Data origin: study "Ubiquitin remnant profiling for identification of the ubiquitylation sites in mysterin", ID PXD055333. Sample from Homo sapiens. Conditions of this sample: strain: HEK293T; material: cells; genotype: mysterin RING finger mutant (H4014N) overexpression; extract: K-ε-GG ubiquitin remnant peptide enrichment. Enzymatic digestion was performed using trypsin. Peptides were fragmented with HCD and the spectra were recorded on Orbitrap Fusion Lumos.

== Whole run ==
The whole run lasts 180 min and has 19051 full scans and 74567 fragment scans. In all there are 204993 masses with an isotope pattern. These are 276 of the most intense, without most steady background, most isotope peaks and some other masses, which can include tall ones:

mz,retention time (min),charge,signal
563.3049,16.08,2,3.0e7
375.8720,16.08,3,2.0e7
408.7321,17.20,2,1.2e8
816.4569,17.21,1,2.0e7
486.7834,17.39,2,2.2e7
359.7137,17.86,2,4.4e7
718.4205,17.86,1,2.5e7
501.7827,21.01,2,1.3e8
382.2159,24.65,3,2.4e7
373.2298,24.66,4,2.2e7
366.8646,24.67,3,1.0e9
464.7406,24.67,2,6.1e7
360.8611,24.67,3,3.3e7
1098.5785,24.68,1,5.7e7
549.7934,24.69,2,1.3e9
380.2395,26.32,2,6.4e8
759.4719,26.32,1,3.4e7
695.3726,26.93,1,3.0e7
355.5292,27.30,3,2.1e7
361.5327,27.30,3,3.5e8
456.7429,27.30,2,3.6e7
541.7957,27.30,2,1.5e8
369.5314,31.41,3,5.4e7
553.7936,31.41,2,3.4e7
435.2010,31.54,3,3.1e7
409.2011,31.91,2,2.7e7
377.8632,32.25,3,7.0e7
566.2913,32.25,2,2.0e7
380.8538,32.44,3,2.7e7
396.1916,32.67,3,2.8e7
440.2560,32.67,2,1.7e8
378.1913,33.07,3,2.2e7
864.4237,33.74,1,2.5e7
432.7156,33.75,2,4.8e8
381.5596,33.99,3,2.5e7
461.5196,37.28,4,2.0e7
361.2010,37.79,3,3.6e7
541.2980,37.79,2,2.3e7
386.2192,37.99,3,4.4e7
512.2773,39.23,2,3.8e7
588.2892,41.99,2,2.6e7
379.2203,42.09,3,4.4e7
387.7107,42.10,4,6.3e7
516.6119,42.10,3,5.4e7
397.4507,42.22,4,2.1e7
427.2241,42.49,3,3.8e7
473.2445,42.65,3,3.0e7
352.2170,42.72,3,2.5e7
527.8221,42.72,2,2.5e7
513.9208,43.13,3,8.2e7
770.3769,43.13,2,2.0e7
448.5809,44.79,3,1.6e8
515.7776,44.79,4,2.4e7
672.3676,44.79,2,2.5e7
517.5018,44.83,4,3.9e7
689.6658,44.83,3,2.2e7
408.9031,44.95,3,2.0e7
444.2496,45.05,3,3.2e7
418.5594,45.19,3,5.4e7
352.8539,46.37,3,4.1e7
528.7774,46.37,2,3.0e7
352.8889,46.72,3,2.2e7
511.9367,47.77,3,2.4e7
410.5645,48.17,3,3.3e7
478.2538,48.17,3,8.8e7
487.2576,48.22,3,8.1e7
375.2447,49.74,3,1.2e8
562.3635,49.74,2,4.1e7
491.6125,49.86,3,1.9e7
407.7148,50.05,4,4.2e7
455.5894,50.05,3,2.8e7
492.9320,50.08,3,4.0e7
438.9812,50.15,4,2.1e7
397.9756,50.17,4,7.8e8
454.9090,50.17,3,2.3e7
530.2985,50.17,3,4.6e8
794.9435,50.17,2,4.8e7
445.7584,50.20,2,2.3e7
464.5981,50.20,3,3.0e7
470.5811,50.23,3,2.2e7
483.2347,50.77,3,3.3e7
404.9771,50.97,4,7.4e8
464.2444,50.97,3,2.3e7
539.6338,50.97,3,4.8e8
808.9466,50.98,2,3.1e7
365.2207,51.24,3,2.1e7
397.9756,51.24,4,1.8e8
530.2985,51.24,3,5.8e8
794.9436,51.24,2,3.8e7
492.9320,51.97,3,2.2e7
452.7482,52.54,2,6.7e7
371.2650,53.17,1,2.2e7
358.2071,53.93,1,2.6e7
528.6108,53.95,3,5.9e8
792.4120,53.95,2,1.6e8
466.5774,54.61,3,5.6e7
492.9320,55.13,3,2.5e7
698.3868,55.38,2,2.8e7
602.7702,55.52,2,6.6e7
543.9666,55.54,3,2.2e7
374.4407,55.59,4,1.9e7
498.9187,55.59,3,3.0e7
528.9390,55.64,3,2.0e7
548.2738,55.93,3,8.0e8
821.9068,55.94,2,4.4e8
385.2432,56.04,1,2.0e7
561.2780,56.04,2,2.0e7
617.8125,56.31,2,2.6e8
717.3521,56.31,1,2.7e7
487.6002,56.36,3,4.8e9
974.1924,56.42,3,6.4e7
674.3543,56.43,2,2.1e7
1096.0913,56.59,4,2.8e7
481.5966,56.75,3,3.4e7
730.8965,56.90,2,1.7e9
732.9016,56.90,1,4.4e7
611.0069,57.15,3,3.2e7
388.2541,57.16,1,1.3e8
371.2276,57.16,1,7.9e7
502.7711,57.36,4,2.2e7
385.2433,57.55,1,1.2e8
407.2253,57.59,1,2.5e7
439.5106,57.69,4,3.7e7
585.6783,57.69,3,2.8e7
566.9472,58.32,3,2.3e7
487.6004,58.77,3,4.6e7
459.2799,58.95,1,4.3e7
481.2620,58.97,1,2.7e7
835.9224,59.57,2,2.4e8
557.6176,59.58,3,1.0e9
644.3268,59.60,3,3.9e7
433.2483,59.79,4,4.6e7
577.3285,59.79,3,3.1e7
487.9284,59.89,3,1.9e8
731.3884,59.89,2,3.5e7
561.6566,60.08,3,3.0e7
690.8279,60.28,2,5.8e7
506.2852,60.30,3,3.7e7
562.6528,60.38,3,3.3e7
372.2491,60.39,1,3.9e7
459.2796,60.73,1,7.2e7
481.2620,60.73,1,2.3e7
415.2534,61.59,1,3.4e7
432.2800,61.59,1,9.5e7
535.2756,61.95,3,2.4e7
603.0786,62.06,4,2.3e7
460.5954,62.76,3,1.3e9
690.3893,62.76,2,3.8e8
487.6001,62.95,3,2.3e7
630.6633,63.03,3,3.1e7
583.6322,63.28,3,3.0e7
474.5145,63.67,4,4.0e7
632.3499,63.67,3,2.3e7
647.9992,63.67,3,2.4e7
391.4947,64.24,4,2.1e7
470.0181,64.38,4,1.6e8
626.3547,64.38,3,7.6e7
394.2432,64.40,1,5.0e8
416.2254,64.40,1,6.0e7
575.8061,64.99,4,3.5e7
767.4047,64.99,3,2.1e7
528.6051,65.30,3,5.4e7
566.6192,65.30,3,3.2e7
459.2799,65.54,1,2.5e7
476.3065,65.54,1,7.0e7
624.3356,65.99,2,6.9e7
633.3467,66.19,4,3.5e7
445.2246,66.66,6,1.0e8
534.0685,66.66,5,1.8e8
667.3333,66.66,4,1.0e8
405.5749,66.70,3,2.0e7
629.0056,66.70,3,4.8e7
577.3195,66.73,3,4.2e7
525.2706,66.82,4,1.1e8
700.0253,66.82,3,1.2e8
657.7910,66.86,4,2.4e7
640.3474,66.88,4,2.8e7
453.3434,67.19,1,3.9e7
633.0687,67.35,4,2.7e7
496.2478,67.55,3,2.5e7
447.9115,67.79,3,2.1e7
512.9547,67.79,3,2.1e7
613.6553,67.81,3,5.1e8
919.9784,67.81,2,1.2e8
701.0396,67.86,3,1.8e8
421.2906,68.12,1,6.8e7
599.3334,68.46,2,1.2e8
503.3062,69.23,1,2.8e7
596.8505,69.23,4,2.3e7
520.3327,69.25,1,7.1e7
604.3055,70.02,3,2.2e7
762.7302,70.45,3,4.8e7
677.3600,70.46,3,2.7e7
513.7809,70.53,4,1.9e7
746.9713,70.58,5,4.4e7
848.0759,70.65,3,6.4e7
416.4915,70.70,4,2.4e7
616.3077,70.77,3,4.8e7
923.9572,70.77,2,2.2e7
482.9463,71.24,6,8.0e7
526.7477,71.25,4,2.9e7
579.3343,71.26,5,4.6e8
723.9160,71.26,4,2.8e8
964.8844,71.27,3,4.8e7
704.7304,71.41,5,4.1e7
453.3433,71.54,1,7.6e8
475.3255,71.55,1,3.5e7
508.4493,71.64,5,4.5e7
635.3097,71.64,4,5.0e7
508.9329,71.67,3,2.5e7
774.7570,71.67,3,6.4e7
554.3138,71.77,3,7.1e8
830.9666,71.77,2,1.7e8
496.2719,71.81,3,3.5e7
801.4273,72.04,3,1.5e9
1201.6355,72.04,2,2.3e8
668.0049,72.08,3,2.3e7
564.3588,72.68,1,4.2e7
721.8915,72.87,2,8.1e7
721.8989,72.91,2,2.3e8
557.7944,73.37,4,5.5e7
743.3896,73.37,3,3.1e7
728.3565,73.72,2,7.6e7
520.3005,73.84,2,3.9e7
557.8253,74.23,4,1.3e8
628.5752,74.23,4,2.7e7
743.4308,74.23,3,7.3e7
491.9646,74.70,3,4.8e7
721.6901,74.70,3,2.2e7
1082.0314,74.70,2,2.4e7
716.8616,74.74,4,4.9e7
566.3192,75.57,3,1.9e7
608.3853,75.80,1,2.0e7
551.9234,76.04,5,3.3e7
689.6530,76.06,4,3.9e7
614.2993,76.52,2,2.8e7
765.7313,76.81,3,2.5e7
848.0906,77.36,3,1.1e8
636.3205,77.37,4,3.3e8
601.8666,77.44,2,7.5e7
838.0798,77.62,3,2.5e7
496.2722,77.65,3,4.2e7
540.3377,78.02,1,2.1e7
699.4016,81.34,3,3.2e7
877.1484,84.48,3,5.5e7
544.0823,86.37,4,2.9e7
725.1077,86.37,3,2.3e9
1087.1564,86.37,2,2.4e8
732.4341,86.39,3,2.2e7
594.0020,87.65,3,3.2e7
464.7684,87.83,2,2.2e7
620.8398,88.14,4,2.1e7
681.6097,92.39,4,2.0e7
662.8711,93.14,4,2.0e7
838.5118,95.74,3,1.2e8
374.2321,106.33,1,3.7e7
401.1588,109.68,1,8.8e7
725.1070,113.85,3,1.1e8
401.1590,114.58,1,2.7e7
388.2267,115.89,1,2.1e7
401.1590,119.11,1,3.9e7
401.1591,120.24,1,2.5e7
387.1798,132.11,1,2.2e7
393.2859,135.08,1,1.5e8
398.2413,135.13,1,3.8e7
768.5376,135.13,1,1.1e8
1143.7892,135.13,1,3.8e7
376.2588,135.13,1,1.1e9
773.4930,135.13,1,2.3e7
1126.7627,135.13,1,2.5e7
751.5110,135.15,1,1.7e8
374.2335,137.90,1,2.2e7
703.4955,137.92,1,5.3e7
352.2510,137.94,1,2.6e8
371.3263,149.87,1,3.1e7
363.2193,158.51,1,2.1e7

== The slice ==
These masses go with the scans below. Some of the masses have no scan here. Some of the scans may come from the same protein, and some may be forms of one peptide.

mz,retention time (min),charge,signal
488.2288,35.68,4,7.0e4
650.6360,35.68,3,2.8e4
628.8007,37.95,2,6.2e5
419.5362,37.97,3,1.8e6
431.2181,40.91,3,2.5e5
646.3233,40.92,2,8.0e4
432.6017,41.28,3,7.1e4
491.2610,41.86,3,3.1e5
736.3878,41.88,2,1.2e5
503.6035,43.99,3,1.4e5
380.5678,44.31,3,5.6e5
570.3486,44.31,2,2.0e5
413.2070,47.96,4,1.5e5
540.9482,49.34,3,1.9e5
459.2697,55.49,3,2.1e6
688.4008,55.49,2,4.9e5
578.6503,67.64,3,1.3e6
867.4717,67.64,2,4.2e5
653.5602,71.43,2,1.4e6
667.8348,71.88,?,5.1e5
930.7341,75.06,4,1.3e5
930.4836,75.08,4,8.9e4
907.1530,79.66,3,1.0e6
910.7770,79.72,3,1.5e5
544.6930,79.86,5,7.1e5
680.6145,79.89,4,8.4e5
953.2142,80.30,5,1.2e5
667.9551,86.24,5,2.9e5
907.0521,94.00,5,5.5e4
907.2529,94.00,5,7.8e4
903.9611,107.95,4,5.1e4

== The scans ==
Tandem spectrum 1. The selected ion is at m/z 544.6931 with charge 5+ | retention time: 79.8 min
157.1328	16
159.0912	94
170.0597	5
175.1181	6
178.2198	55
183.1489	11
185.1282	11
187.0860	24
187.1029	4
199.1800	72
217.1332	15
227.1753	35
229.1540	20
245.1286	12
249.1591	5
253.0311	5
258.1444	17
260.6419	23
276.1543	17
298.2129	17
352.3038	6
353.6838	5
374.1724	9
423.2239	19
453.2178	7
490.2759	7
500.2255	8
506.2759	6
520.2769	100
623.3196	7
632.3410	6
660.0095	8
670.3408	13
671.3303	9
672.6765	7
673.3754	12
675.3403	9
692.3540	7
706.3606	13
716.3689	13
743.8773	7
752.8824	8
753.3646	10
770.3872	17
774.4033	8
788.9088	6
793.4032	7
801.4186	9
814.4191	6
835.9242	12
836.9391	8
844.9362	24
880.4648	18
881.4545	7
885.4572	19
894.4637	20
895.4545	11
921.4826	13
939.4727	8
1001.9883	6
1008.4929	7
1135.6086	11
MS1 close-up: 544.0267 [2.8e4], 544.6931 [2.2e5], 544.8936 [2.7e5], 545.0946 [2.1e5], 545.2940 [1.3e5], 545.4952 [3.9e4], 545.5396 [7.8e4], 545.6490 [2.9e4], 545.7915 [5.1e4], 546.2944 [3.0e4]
Annotated peaks:
* 276.1543 = y2 +EK
* 423.2239 = y3 +F
* 520.2769 = y4 +P
* 260.6419 = y4^2+
* 706.3606 = y5 +W
* 353.6838 = y5^2+
* 770.3872 = y18^3+
* 227.1753 = b2 +LL
* 298.2129 = b3 +A
* 258.1444 = y2-H2O
* 199.1800 = a2
* 157.1328 = internal LA-CO
* 185.1282 = internal LA
* 217.1332 = internal PF-CO
* 245.1286 = internal PF
* 374.1724 = internal PFE
* 159.0912 = Imm-W
Putative peptide: LLALYNQGHIK[GG]PHIDSVWPFEK (prob. 0.90)

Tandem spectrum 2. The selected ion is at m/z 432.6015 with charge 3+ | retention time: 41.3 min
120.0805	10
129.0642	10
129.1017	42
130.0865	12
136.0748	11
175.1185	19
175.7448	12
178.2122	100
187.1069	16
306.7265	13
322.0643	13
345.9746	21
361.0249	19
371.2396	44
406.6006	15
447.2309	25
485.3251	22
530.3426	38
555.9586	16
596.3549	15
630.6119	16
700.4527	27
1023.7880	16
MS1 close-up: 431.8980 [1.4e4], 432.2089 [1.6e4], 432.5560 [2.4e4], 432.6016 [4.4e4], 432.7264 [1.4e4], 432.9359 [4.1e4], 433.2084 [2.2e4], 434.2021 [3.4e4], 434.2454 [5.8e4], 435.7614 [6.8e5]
Annotated peaks:
* 175.1185 = y1 +R
* 530.3426 = y3 +K[GG]I
* 700.4527 = y5 +AV
* 371.2396 = b3 +RLT
* 596.3549 = b5 +PQ
Putative peptide: RLTPQAVK[GG]IR (prob. 0.90)

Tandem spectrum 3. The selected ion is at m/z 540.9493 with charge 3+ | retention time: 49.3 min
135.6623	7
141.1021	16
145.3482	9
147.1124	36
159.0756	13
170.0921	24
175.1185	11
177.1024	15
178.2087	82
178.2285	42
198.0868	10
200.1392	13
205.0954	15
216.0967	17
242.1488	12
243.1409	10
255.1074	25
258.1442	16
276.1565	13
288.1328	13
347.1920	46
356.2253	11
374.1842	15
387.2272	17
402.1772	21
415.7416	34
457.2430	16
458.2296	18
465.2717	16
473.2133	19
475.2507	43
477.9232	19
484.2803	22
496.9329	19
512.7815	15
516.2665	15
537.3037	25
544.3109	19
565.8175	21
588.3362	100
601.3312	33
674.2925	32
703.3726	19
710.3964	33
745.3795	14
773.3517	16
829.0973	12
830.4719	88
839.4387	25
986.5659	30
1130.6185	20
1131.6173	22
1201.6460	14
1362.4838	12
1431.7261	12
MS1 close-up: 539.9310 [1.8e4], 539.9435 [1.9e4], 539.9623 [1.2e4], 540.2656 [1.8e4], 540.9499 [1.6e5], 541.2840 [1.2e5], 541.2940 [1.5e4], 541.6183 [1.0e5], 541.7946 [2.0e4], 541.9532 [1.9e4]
Annotated peaks:
* 147.1124 = y1 +K
* 276.1565 = y2 +E
* 347.1920 = y3 +A
* 475.2507 = y4 +Q
* 588.3362 = y5 +L
* 830.4719 = y6 +K[GG]
* 415.7416 = y6^2+
* 465.2717 = y7^2+ +V
* 986.5659 = y8 +G
* 537.3037 = y9^2+ +S
* 1130.6185 = y10 +G
* 565.8175 = y10^2+
* 1201.6460 = y11 +A
* 601.3312 = y11^2+
* 703.3726 = y13^2+ +GF
* 216.0967 = b3 +GGT
* 258.1442 = y2-H2O
* 457.2430 = y4-H2O
* 458.2296 = y4-NH3
* 745.3795 = y14-NH3^2+
* 198.0868 = b3-H2O
* 255.1074 = b4-H2O
* 402.1772 = b5-H2O
* 473.2133 = b6-H2O
* 674.2925 = b9-H2O
* 773.3517 = b10-H2O
* 159.0756 = internal GT
* 177.1024 = internal GF-CO
* 205.0954 = internal GF
* 242.1488 = internal LQ
* 1131.6173 = y10 isotope
Putative peptide: GGTGFAGSGVK[GG]LQAEK (prob. 0.99)

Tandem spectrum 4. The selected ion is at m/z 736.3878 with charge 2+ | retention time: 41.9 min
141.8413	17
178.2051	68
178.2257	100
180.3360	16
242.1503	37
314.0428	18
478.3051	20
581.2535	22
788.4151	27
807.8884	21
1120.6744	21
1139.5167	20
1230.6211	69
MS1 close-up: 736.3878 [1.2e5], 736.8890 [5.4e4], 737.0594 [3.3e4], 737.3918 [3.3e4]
Annotated peaks:
* 788.4151 = y7
* 1230.6211 = y10 +AEK[GG]
* 242.1503 = b2 +LQ
Putative peptide: LQAEK[GG]SRPVMQA (prob. 0.45)

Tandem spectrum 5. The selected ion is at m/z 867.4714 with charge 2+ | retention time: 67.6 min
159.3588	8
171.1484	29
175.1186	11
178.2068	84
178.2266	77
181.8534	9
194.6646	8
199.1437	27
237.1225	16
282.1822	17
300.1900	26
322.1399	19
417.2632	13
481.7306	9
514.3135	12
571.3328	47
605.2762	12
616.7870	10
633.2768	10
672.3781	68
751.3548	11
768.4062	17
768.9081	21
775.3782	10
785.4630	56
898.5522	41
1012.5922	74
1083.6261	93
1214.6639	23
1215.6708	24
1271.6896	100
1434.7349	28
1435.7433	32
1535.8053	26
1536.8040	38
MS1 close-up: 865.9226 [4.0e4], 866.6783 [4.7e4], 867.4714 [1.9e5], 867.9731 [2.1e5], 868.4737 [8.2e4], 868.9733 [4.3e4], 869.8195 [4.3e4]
Annotated peaks:
* 175.1186 = y1 +R
* 417.2632 = y2 +K[GG]
* 514.3135 = y3 +P
* 571.3328 = y4 +G
* 672.3781 = y5 +T
* 785.4630 = y6 +L
* 898.5522 = y7 +L
* 1012.5922 = y8 +N
* 1083.6261 = y9 +A
* 1214.6639 = y10 +M
* 1271.6896 = y11 +G
* 1434.7349 = y12 +Y
* 1535.8053 = y13 +T
* 768.4062 = y13^2+
* 199.1437 = b2 +VV
* 300.1900 = b3 +T
* 282.1822 = b3-H2O
* 171.1484 = a2
* 322.1399 = internal TYG
* 768.9081 = y13^2+ isotope
* 1215.6708 = y10 isotope
* 1435.7433 = y12 isotope
* 1536.8040 = y13 isotope
Putative peptide: VVTYGMANLLTGPK[GG]R (prob. 0.99)

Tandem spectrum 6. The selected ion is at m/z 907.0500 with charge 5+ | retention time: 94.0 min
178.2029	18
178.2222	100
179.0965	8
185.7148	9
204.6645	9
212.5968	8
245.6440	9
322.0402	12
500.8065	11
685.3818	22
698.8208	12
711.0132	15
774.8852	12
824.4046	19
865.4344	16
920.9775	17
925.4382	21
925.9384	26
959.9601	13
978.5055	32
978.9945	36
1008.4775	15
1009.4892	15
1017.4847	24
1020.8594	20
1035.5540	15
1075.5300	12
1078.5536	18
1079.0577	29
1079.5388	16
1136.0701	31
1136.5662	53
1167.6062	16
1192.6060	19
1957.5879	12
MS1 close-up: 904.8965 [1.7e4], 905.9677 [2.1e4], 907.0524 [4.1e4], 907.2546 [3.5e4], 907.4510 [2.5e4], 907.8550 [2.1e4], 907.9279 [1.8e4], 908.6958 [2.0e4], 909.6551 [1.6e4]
Annotated peaks:
* 685.3818 = y11^2+
* 920.9775 = y15^2+
* 978.5055 = y16^2+ +D
* 1078.5536 = y18^2+ +SL
* 1136.0701 = y19^2+ +D
* 1192.6060 = y20^2+ +L
* 774.8852 = b13^2+
* 824.4046 = b14^2+ +V
* 925.4382 = b16^2+ +SD
* 1017.4847 = b18^2+ +PS
* 1008.4775 = b18-H2O^2+
* 925.9384 = b16^2+ isotope
* 1079.0577 = y18^2+ isotope
* 1136.5662 = y19^2+ isotope
Putative peptide: RPGYGAYDAFK[GG]HAVSDPSILDSLDLNEDEREVLINNINR at M+1 (prob. 0.90)

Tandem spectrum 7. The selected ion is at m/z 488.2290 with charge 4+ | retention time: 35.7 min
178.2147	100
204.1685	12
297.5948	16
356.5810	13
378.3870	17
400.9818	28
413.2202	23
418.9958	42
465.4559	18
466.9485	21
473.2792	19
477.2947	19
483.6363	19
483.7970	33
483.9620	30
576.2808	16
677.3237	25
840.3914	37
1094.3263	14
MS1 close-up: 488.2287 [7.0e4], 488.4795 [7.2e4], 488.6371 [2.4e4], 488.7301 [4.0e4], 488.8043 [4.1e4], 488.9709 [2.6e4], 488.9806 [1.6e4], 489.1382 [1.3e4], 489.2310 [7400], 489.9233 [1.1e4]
Annotated peaks:
* 413.2202 = y3 +HEK
* 576.2808 = y4 +Y
* 677.3237 = y5 +T
* 840.3914 = y6 +Y
Putative peptide: HGK[GG]NC[Carbamidomethyl]TAGAVYTYHEK (prob. 0.90)

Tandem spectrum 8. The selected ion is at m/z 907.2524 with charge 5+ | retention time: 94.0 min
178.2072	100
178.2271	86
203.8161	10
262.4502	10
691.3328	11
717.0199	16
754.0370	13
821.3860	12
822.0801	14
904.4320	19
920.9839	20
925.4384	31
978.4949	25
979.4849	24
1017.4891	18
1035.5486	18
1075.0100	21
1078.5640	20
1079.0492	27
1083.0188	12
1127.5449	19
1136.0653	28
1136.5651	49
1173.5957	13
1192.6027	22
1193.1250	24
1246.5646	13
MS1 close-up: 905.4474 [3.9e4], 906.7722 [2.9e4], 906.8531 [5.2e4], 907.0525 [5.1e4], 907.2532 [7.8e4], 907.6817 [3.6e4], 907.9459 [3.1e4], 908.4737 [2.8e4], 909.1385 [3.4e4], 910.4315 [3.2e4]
Annotated peaks:
* 920.9839 = y15^2+
* 978.4949 = y16^2+ +D
* 1078.5640 = y18^2+ +SL
* 1136.0653 = y19^2+ +D
* 1192.6027 = y20^2+ +L
* 925.4384 = b16^2+
* 1017.4891 = b18^2+ +PS
* 754.0370 = b20^3+ +IL
* 821.3860 = b22^3+ +DS
* 1127.5449 = y19-NH3^2+
* 1136.5651 = y19^2+ isotope
Putative peptide: RPGYGAYDAFK[GG]HAVSDPSILDSLDLNEDEREVLINNINR at M+2 (prob. 0.60)

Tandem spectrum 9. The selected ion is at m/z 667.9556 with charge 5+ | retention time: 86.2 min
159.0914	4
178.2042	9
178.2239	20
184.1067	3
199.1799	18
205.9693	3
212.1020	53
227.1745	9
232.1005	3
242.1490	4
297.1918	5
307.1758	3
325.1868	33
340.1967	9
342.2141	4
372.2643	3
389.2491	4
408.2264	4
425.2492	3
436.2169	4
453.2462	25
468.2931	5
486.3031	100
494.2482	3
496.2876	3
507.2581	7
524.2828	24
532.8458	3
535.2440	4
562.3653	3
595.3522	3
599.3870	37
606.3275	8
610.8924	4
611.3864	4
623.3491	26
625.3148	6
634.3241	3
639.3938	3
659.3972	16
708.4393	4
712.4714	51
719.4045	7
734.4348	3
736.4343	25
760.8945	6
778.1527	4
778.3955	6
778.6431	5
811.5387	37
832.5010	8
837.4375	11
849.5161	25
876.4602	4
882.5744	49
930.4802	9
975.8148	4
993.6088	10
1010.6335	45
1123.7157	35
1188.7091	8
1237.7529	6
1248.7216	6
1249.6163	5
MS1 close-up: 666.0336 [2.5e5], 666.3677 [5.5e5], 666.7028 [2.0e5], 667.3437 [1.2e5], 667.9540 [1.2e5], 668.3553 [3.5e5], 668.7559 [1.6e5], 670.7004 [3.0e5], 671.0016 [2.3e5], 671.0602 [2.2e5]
Annotated peaks:
* 876.4602 = y7
* 1249.6163 = y10 +PFE
* 625.3148 = y10^2+
* 227.1745 = b2 +LL
* 494.2482 = y8-H2O^2+
* 199.1799 = a2
* 159.0914 = Imm-W
Putative peptide: LLALYNQGHIKPHIDSVWPFEKVADAMK[GG] at M+1 (prob. 0.30) or LLALYNQGHIKPHIDSVWPFEK[GG]VADAMK at M+1 (prob. 0.15)
Localization is not certain.

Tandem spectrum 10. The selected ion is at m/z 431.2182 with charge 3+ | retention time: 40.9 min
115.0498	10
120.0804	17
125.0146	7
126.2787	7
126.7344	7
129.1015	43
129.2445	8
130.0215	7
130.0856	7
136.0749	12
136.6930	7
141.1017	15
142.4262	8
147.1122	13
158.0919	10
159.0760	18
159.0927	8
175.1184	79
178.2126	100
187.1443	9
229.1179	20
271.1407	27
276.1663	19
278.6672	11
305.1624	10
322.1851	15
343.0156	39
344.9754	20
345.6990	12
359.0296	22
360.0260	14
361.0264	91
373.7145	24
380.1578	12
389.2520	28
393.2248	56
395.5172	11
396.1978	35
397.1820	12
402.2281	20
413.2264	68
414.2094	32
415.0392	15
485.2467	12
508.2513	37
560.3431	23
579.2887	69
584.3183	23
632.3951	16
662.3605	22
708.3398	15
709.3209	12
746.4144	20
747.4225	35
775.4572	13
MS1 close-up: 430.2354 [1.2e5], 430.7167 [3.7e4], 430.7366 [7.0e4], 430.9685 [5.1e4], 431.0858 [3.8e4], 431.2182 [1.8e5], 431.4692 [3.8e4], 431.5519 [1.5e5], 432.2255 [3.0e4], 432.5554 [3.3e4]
Annotated peaks:
* 175.1184 = y1 +R
* 322.1851 = y2 +F
* 393.2248 = y3 +A
* 508.2513 = y4 +D
* 579.2887 = y5 +A
* 708.3398 = y6 +E
* 485.2467 = b4
* 584.3183 = b5 +V
* 158.0919 = y1-NH3
* 305.1624 = y2-NH3
* 271.1407 = internal GNV
* 414.2094 = internal K[GG]GN
* 120.0804 = Imm-F
Putative peptide: AK[GG]GNVEADAFR (prob. 0.99)

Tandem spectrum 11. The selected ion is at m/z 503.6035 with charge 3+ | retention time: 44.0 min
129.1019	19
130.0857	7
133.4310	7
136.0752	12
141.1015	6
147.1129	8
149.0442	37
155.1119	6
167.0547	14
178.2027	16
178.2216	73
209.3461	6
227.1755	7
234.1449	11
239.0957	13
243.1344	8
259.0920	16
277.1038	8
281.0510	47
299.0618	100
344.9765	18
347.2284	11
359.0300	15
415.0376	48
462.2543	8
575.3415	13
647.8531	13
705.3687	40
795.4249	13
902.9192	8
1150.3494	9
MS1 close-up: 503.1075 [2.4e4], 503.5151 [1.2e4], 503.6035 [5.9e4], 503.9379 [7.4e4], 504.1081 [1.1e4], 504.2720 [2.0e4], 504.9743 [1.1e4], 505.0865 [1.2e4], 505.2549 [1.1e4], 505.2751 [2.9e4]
Annotated peaks:
* 147.1129 = y1 +K
* 234.1449 = y2 +S
* 347.2284 = y3 +L
* 462.2543 = y4 +D
* 575.3415 = y5 +I
* 795.4249 = y7 +GY
* 647.8531 = y10^2+ +K[GG]EK
* 705.3687 = y11^2+ +D
* 129.1019 = y1-H2O
* 130.0857 = y1-NH3
* 136.0752 = Imm-Y
Putative peptide: VDK[GG]EKGYIDLSK (prob. 0.65) or VDKEK[GG]GYIDLSK (prob. 0.35)
Localization is not certain.

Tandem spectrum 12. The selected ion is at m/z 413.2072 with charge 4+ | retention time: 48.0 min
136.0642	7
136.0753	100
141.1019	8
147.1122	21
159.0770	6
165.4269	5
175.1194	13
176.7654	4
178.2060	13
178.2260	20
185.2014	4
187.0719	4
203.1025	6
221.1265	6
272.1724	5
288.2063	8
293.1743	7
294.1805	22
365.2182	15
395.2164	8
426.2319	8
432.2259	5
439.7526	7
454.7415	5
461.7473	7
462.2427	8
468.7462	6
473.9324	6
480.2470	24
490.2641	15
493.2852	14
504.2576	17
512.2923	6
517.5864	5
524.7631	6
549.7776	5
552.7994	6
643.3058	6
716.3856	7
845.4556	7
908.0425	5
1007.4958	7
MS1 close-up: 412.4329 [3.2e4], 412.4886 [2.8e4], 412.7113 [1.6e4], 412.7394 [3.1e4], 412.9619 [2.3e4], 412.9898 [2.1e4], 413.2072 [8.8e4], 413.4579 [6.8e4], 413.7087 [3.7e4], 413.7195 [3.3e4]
Annotated peaks:
* 147.1122 = y1 +K
* 294.1805 = y2 +F
* 365.2182 = y3 +A
* 480.2470 = y4 +D
* 643.3058 = y5 +Y
* 716.3856 = b5
* 468.7462 = b7^2+ +YG
* 1007.4958 = b8 +A
* 504.2576 = b8^2+
* 462.2427 = y4-H2O
* 159.0770 = internal DA-CO
* 187.0719 = internal DA
* 136.0753 = Imm-Y
Putative peptide: YK[GG]RPGYGAYDAFK (prob. 0.99)

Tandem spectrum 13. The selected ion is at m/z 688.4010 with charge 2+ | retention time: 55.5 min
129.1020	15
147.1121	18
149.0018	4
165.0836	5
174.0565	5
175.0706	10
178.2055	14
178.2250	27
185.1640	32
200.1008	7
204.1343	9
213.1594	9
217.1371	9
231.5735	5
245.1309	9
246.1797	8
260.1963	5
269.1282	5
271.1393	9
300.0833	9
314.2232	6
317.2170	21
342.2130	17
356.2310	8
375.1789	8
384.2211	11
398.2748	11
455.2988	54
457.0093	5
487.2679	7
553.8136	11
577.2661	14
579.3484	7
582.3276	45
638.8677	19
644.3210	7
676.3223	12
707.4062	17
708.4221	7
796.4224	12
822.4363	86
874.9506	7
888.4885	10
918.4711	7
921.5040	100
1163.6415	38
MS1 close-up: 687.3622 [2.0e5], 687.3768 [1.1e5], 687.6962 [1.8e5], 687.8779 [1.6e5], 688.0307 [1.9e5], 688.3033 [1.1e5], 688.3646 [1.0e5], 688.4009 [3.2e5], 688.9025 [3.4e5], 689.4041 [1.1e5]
Annotated peaks:
* 147.1121 = y1 +K
* 246.1797 = y2 +V
* 317.2170 = y3 +A
* 579.3484 = y5 +YV
* 707.4062 = y7 +GA
* 822.4363 = y8 +D
* 921.5040 = y9 +V
* 1163.6415 = y10 +K[GG]
* 582.3276 = y10^2+
* 638.8677 = y11^2+ +L
* 213.1594 = b2 +VL
* 455.2988 = b3 +K[GG]
* 129.1020 = y1-H2O
* 398.2748 = y4-H2O
* 185.1640 = a2
* 342.2130 = internal K[GG]V
* 356.2310 = internal LK[GG]
Putative peptide: VLK[GG]VDGAYVAVK (prob. 0.99)

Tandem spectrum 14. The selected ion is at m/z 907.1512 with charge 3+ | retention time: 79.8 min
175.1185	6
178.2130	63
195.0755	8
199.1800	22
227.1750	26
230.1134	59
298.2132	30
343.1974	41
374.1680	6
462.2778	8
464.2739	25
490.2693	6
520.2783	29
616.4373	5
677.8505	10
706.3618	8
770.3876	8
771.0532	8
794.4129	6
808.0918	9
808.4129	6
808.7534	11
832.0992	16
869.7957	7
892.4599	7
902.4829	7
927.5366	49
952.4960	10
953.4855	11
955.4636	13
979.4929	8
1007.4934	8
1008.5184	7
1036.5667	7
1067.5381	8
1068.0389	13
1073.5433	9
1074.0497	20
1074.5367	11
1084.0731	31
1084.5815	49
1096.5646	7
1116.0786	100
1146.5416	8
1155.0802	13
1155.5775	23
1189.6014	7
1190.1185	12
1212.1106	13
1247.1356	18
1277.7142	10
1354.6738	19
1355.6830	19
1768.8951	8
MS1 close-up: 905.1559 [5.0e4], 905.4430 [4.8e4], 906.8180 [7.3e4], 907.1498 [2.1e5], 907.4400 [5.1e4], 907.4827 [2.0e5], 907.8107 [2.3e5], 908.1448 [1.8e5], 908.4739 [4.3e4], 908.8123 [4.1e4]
Same neutral mass as scan 1, in a different charge state and at about the same time. Shared peaks include scan 1's b2, b3, y4 and y5.
Annotated peaks:
* 520.2783 = y4
* 706.3618 = y5 +W
* 892.4599 = y7 +SV
* 1007.4934 = y8 +D
* 1354.6738 = y11 +PHI
* 677.8505 = y11^2+
* 952.4960 = y15^2+
* 1073.5433 = y17^2+ +NQ
* 1155.0802 = y18^2+ +Y
* 1247.1356 = y20^2+ +AL
* 227.1750 = b2 +LL
* 298.2132 = b3 +A
* 1146.5416 = y18-NH3^2+
* 199.1800 = a2
* 1074.0497 = y17^2+ isotope
* 1155.5775 = y18^2+ isotope
* 1355.6830 = y11 isotope
Putative peptide: LLALYNQGHIK[GG]PHIDSVWPFEK (prob. 0.90)

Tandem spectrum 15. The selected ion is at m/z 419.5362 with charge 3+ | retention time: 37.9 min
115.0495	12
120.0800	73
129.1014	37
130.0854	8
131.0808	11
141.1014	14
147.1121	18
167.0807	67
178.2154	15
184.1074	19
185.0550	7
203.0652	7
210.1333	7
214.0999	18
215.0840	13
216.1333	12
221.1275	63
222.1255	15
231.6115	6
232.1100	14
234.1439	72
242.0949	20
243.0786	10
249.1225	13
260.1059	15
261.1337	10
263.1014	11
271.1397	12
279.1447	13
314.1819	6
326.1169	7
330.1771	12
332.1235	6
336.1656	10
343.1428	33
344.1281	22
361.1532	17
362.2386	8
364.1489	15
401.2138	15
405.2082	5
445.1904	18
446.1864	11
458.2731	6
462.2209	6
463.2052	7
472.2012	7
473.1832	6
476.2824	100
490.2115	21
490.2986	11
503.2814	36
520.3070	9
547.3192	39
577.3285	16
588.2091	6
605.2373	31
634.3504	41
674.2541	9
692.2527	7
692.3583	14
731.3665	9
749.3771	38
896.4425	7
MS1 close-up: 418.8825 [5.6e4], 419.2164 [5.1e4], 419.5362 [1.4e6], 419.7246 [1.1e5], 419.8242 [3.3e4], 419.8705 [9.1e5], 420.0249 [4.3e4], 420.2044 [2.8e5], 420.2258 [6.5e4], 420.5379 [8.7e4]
Annotated peaks:
* 147.1121 = y1 +K
* 234.1439 = y2 +S
* 476.2824 = y3 +K[GG]
* 577.3285 = y4 +T
* 129.1014 = y1-H2O
* 130.0854 = y1-NH3
* 216.1333 = y2-H2O
* 458.2731 = y3-H2O
* 332.1235 = b5-NH3^2+
* 120.0800 = Imm-F
Putative peptide: C[Carbamidomethyl]EDKFTK[GG]SK (prob. 0.98)

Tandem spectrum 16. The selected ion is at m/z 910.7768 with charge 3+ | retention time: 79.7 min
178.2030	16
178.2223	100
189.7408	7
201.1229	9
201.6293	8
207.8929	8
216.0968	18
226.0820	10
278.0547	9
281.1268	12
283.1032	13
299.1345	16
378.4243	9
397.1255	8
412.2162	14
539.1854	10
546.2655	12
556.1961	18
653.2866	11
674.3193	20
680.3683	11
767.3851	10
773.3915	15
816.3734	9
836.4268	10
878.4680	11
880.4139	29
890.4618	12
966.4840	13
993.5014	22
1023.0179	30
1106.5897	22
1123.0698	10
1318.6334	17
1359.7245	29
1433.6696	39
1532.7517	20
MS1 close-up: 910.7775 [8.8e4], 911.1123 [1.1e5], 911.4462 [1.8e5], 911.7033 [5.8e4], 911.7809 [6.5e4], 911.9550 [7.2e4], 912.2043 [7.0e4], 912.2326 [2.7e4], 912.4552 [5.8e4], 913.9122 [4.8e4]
Annotated peaks:
* 546.2655 = y4
* 674.3193 = y5 +Q
* 773.3915 = y6 +V
* 1318.6334 = y10
* 1433.6696 = y11 +D
* 1532.7517 = y12 +V
* 226.0820 = b2-H2O
* 283.1032 = b3-H2O
* 556.1961 = b6-H2O
* 216.0968 = a2
Putative peptide: ENGADSILDLGLVDSSEK[GG]VQQENR (prob. 0.90)

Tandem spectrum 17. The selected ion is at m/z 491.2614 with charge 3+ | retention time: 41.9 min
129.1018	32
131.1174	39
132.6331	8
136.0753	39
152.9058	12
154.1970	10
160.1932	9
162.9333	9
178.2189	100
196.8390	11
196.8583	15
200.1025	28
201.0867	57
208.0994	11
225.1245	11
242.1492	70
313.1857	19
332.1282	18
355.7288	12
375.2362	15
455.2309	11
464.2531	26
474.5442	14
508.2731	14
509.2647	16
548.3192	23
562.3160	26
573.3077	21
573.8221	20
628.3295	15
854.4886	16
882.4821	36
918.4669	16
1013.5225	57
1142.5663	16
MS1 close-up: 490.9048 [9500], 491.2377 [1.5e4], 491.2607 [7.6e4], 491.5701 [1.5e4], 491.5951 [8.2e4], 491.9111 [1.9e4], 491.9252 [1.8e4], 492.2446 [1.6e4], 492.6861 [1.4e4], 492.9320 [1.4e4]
Annotated peaks:
* 242.1492 = b2 +LQ
* 313.1857 = b3 +A
* 464.2531 = b7^2+
* 562.3160 = b9^2+ +PV
* 200.1025 = y2-H2O
* 201.0867 = y2-NH3
* 332.1282 = y3-NH3
* 1013.5225 = y8-NH3
* 1142.5663 = y9-NH3
* 225.1245 = b2-NH3
Putative peptide: LQAEK[GG]SRPVMQA (prob. 0.80)

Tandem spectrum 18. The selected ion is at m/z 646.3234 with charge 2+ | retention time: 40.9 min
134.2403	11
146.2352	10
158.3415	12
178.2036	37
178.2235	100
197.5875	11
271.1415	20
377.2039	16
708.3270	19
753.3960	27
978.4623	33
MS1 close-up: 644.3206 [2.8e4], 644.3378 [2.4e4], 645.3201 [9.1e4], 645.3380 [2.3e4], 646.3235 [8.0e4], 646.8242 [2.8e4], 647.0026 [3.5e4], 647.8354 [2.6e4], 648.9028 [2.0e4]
Annotated peaks:
* 708.3270 = y6
* 978.4623 = y9 +GNV
Putative peptide: AK[GG]GNVEADAFR (prob. 0.60)

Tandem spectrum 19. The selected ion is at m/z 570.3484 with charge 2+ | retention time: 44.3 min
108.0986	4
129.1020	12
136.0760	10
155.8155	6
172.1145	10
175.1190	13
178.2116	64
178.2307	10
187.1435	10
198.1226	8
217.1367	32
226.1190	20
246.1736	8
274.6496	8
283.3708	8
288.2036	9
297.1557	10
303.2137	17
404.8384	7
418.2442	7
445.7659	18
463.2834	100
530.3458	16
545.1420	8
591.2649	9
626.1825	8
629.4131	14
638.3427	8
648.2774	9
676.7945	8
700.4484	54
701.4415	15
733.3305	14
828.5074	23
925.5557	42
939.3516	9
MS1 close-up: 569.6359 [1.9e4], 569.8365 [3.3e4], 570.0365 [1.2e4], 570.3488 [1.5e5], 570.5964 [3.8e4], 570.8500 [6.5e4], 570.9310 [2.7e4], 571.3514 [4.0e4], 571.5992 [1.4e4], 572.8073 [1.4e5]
Relative to scan 2, the neutral mass is about 156.10 Da lighter. Shared peaks include scan 2's y1, y3 and y5.
Annotated peaks:
* 175.1190 = y1 +R
* 288.2036 = y2 +I
* 530.3458 = y3 +K[GG]
* 629.4131 = y4 +V
* 700.4484 = y5 +A
* 828.5074 = y6 +Q
* 925.5557 = y7 +P
* 463.2834 = y7^2+
* 187.1435 = a2
* 198.1226 = internal PQ-CO
* 226.1190 = internal PQ
* 297.1557 = internal PQA
Putative peptide: LTPQAVK[GG]IR (prob. 0.99)

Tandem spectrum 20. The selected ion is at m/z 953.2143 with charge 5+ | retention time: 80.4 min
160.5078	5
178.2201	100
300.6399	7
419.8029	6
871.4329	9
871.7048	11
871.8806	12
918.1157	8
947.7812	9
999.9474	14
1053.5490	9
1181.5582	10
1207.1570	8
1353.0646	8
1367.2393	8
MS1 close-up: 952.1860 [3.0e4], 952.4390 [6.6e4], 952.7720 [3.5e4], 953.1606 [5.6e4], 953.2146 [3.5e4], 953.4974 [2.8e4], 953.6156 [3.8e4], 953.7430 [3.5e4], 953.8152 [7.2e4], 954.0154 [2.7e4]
Annotated peaks: no assignments
Putative peptide: unknown

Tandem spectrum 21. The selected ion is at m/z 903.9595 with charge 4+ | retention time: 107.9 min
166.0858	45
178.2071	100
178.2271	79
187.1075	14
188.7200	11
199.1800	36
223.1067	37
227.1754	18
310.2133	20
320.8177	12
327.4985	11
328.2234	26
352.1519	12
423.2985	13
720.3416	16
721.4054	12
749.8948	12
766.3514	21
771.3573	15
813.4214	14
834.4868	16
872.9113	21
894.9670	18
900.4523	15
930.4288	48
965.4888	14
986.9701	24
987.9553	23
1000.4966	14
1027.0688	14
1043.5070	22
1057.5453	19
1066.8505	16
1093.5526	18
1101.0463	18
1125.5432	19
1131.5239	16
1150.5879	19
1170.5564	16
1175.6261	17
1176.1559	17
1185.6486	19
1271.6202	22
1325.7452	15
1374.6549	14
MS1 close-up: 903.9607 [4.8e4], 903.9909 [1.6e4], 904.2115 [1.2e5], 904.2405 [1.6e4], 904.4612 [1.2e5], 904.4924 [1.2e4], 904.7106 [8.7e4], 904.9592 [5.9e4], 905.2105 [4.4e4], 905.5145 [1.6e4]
Annotated peaks:
* 166.0858 = y1 +F
* 223.1067 = y2 +G
* 352.1519 = y3 +E
* 1170.5564 = y9
* 1271.6202 = y21^2+
* 227.1754 = b2 +II
* 328.2234 = b3 +T
* 310.2133 = b3-H2O
* 423.2985 = b4-H2O
* 199.1800 = a2
Putative peptide: IITITGTQDQIQNAQYLLQNSVK[GG]QYADVEGF (prob. 0.60)

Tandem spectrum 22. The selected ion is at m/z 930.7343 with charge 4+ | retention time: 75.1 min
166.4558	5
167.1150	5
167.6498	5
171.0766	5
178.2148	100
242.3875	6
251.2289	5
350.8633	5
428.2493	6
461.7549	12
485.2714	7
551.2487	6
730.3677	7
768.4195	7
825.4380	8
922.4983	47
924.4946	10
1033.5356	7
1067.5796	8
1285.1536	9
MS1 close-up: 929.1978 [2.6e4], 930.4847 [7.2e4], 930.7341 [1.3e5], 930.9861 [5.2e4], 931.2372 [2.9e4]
Annotated peaks:
* 428.2493 = y4
* 485.2714 = y5 +G
* 768.4195 = y8 +PSV
* 825.4380 = y9 +G
* 922.4983 = y10 +P
* 461.7549 = y10^2+
* 1067.5796 = b10
* 1285.1536 = b24^2+
* 1033.5356 = y11-NH3
* 730.3677 = y15-NH3^2+
Putative peptide: ESAIVSRPLNPFTAK[GG]ALSGTSPDDVQPGPSVGPPSK at M+2 (prob. 0.60)

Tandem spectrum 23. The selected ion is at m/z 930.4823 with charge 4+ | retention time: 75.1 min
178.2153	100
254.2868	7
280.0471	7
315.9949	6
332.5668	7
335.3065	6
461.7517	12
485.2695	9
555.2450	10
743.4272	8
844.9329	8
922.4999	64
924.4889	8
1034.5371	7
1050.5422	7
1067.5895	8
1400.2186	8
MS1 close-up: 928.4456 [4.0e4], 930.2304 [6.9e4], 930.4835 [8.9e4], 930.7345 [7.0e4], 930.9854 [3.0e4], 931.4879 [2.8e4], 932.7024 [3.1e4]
Annotated peaks:
* 485.2695 = y5
* 922.4999 = y10
* 461.7517 = y10^2+
* 1050.5422 = y11 +Q
* 1067.5895 = b10
Putative peptide: ESAIVSRPLNPFTAK[GG]ALSGTSPDDVQPGPSVGPPSK at M+1 (prob. 0.60)

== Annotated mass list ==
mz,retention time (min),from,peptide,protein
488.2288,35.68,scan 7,HGK[GG]NC[Carbamidomethyl]TAGAVYTYHEK,NOSIP
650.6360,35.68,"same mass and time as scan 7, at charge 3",HGK[GG]NC[Carbamidomethyl]TAGAVYTYHEK,NOSIP
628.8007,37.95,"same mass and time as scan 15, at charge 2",C[Carbamidomethyl]EDKFTK[GG]SK,EIF2S1
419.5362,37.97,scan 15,C[Carbamidomethyl]EDKFTK[GG]SK,EIF2S1
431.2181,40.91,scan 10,AK[GG]GNVEADAFR,FBXO22
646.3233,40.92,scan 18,AK[GG]GNVEADAFR (uncertain),"FBXO22, if the peptide is right"
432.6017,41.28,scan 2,RLTPQAVK[GG]IR,EIF2S1
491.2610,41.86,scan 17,LQAEK[GG]SRPVMQA (uncertain),"NOSIP, if the peptide is right"
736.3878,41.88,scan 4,LQAEK[GG]SRPVMQA (only a guess),"NOSIP, if the peptide is right"
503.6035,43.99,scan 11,VDK[GG]EKGYIDLSK (site uncertain),EIF2S1
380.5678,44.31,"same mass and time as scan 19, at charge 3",LTPQAVK[GG]IR,EIF2S1
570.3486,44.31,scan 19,LTPQAVK[GG]IR,EIF2S1
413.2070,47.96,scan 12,YK[GG]RPGYGAYDAFK,EIF2S1
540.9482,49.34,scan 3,GGTGFAGSGVK[GG]LQAEK,NOSIP
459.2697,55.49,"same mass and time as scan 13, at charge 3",VLK[GG]VDGAYVAVK,UBR5
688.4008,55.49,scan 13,VLK[GG]VDGAYVAVK,UBR5
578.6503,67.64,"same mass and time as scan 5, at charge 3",VVTYGMANLLTGPK[GG]R,VAT1
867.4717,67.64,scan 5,VVTYGMANLLTGPK[GG]R,VAT1
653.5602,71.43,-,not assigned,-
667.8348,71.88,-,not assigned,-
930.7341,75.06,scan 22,ESAIVSRPLNPFTAK[GG]ALSGTSPDDVQPGPSVGPPSK at M+2 (uncertain),"NOSIP, if the peptide is right"
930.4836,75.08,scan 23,ESAIVSRPLNPFTAK[GG]ALSGTSPDDVQPGPSVGPPSK at M+1 (uncertain),"NOSIP, if the peptide is right"
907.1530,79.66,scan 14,LLALYNQGHIK[GG]PHIDSVWPFEK,VAT1
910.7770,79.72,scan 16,ENGADSILDLGLVDSSEK[GG]VQQENR,UBR5
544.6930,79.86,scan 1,LLALYNQGHIK[GG]PHIDSVWPFEK,VAT1
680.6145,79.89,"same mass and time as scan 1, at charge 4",LLALYNQGHIK[GG]PHIDSVWPFEK,VAT1
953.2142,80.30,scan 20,not assigned,-
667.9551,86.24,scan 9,LLALYNQGHIKPHIDSVWPFEKVADAMK[GG] at M+1 (only a guess),"VAT1, if the peptide is right"
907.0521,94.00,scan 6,RPGYGAYDAFK[GG]HAVSDPSILDSLDLNEDEREVLINNINR at M+1,EIF2S1
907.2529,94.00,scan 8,RPGYGAYDAFK[GG]HAVSDPSILDSLDLNEDEREVLINNINR at M+2 (uncertain),"EIF2S1, if the peptide is right"
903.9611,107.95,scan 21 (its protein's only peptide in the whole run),IITITGTQDQIQNAQYLLQNSVK[GG]QYADVEGF (uncertain),"HNRNPK (or a close relative), if the peptide is right (rests on one peptide)"

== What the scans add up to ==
- Scans 1, 5 and 14: 2 peptides of Synaptic vesicle membrane protein VAT-1 homolog (VAT1, Q99536). These scans cover residues 282-296 and 345-366 of its 393 residues. Scan 9 may belong here too.
- Scans 2, 6, 11, 12, 15 and 19: 6 peptides of Eukaryotic translation initiation factor 2 subunit 1 (EIF2S1, P05198). These scans cover residues 76-87, 98-106 and 142-192 of its 315 residues. Scan 8 may belong here too.
- Scans 3 and 7: 2 peptides of Nitric oxide synthase-interacting protein (NOSIP, Q9Y314). These scans cover residues 4-19 and 279-294 of its 301 residues. Scans 4, 17, 22 and 23 may belong here too.
- Scans 13 and 16: 2 peptides of E3 ubiquitin-protein ligase UBR5 (UBR5, O95071). These scans cover residues 670-681 and 2455-2478 of its 2799 residues.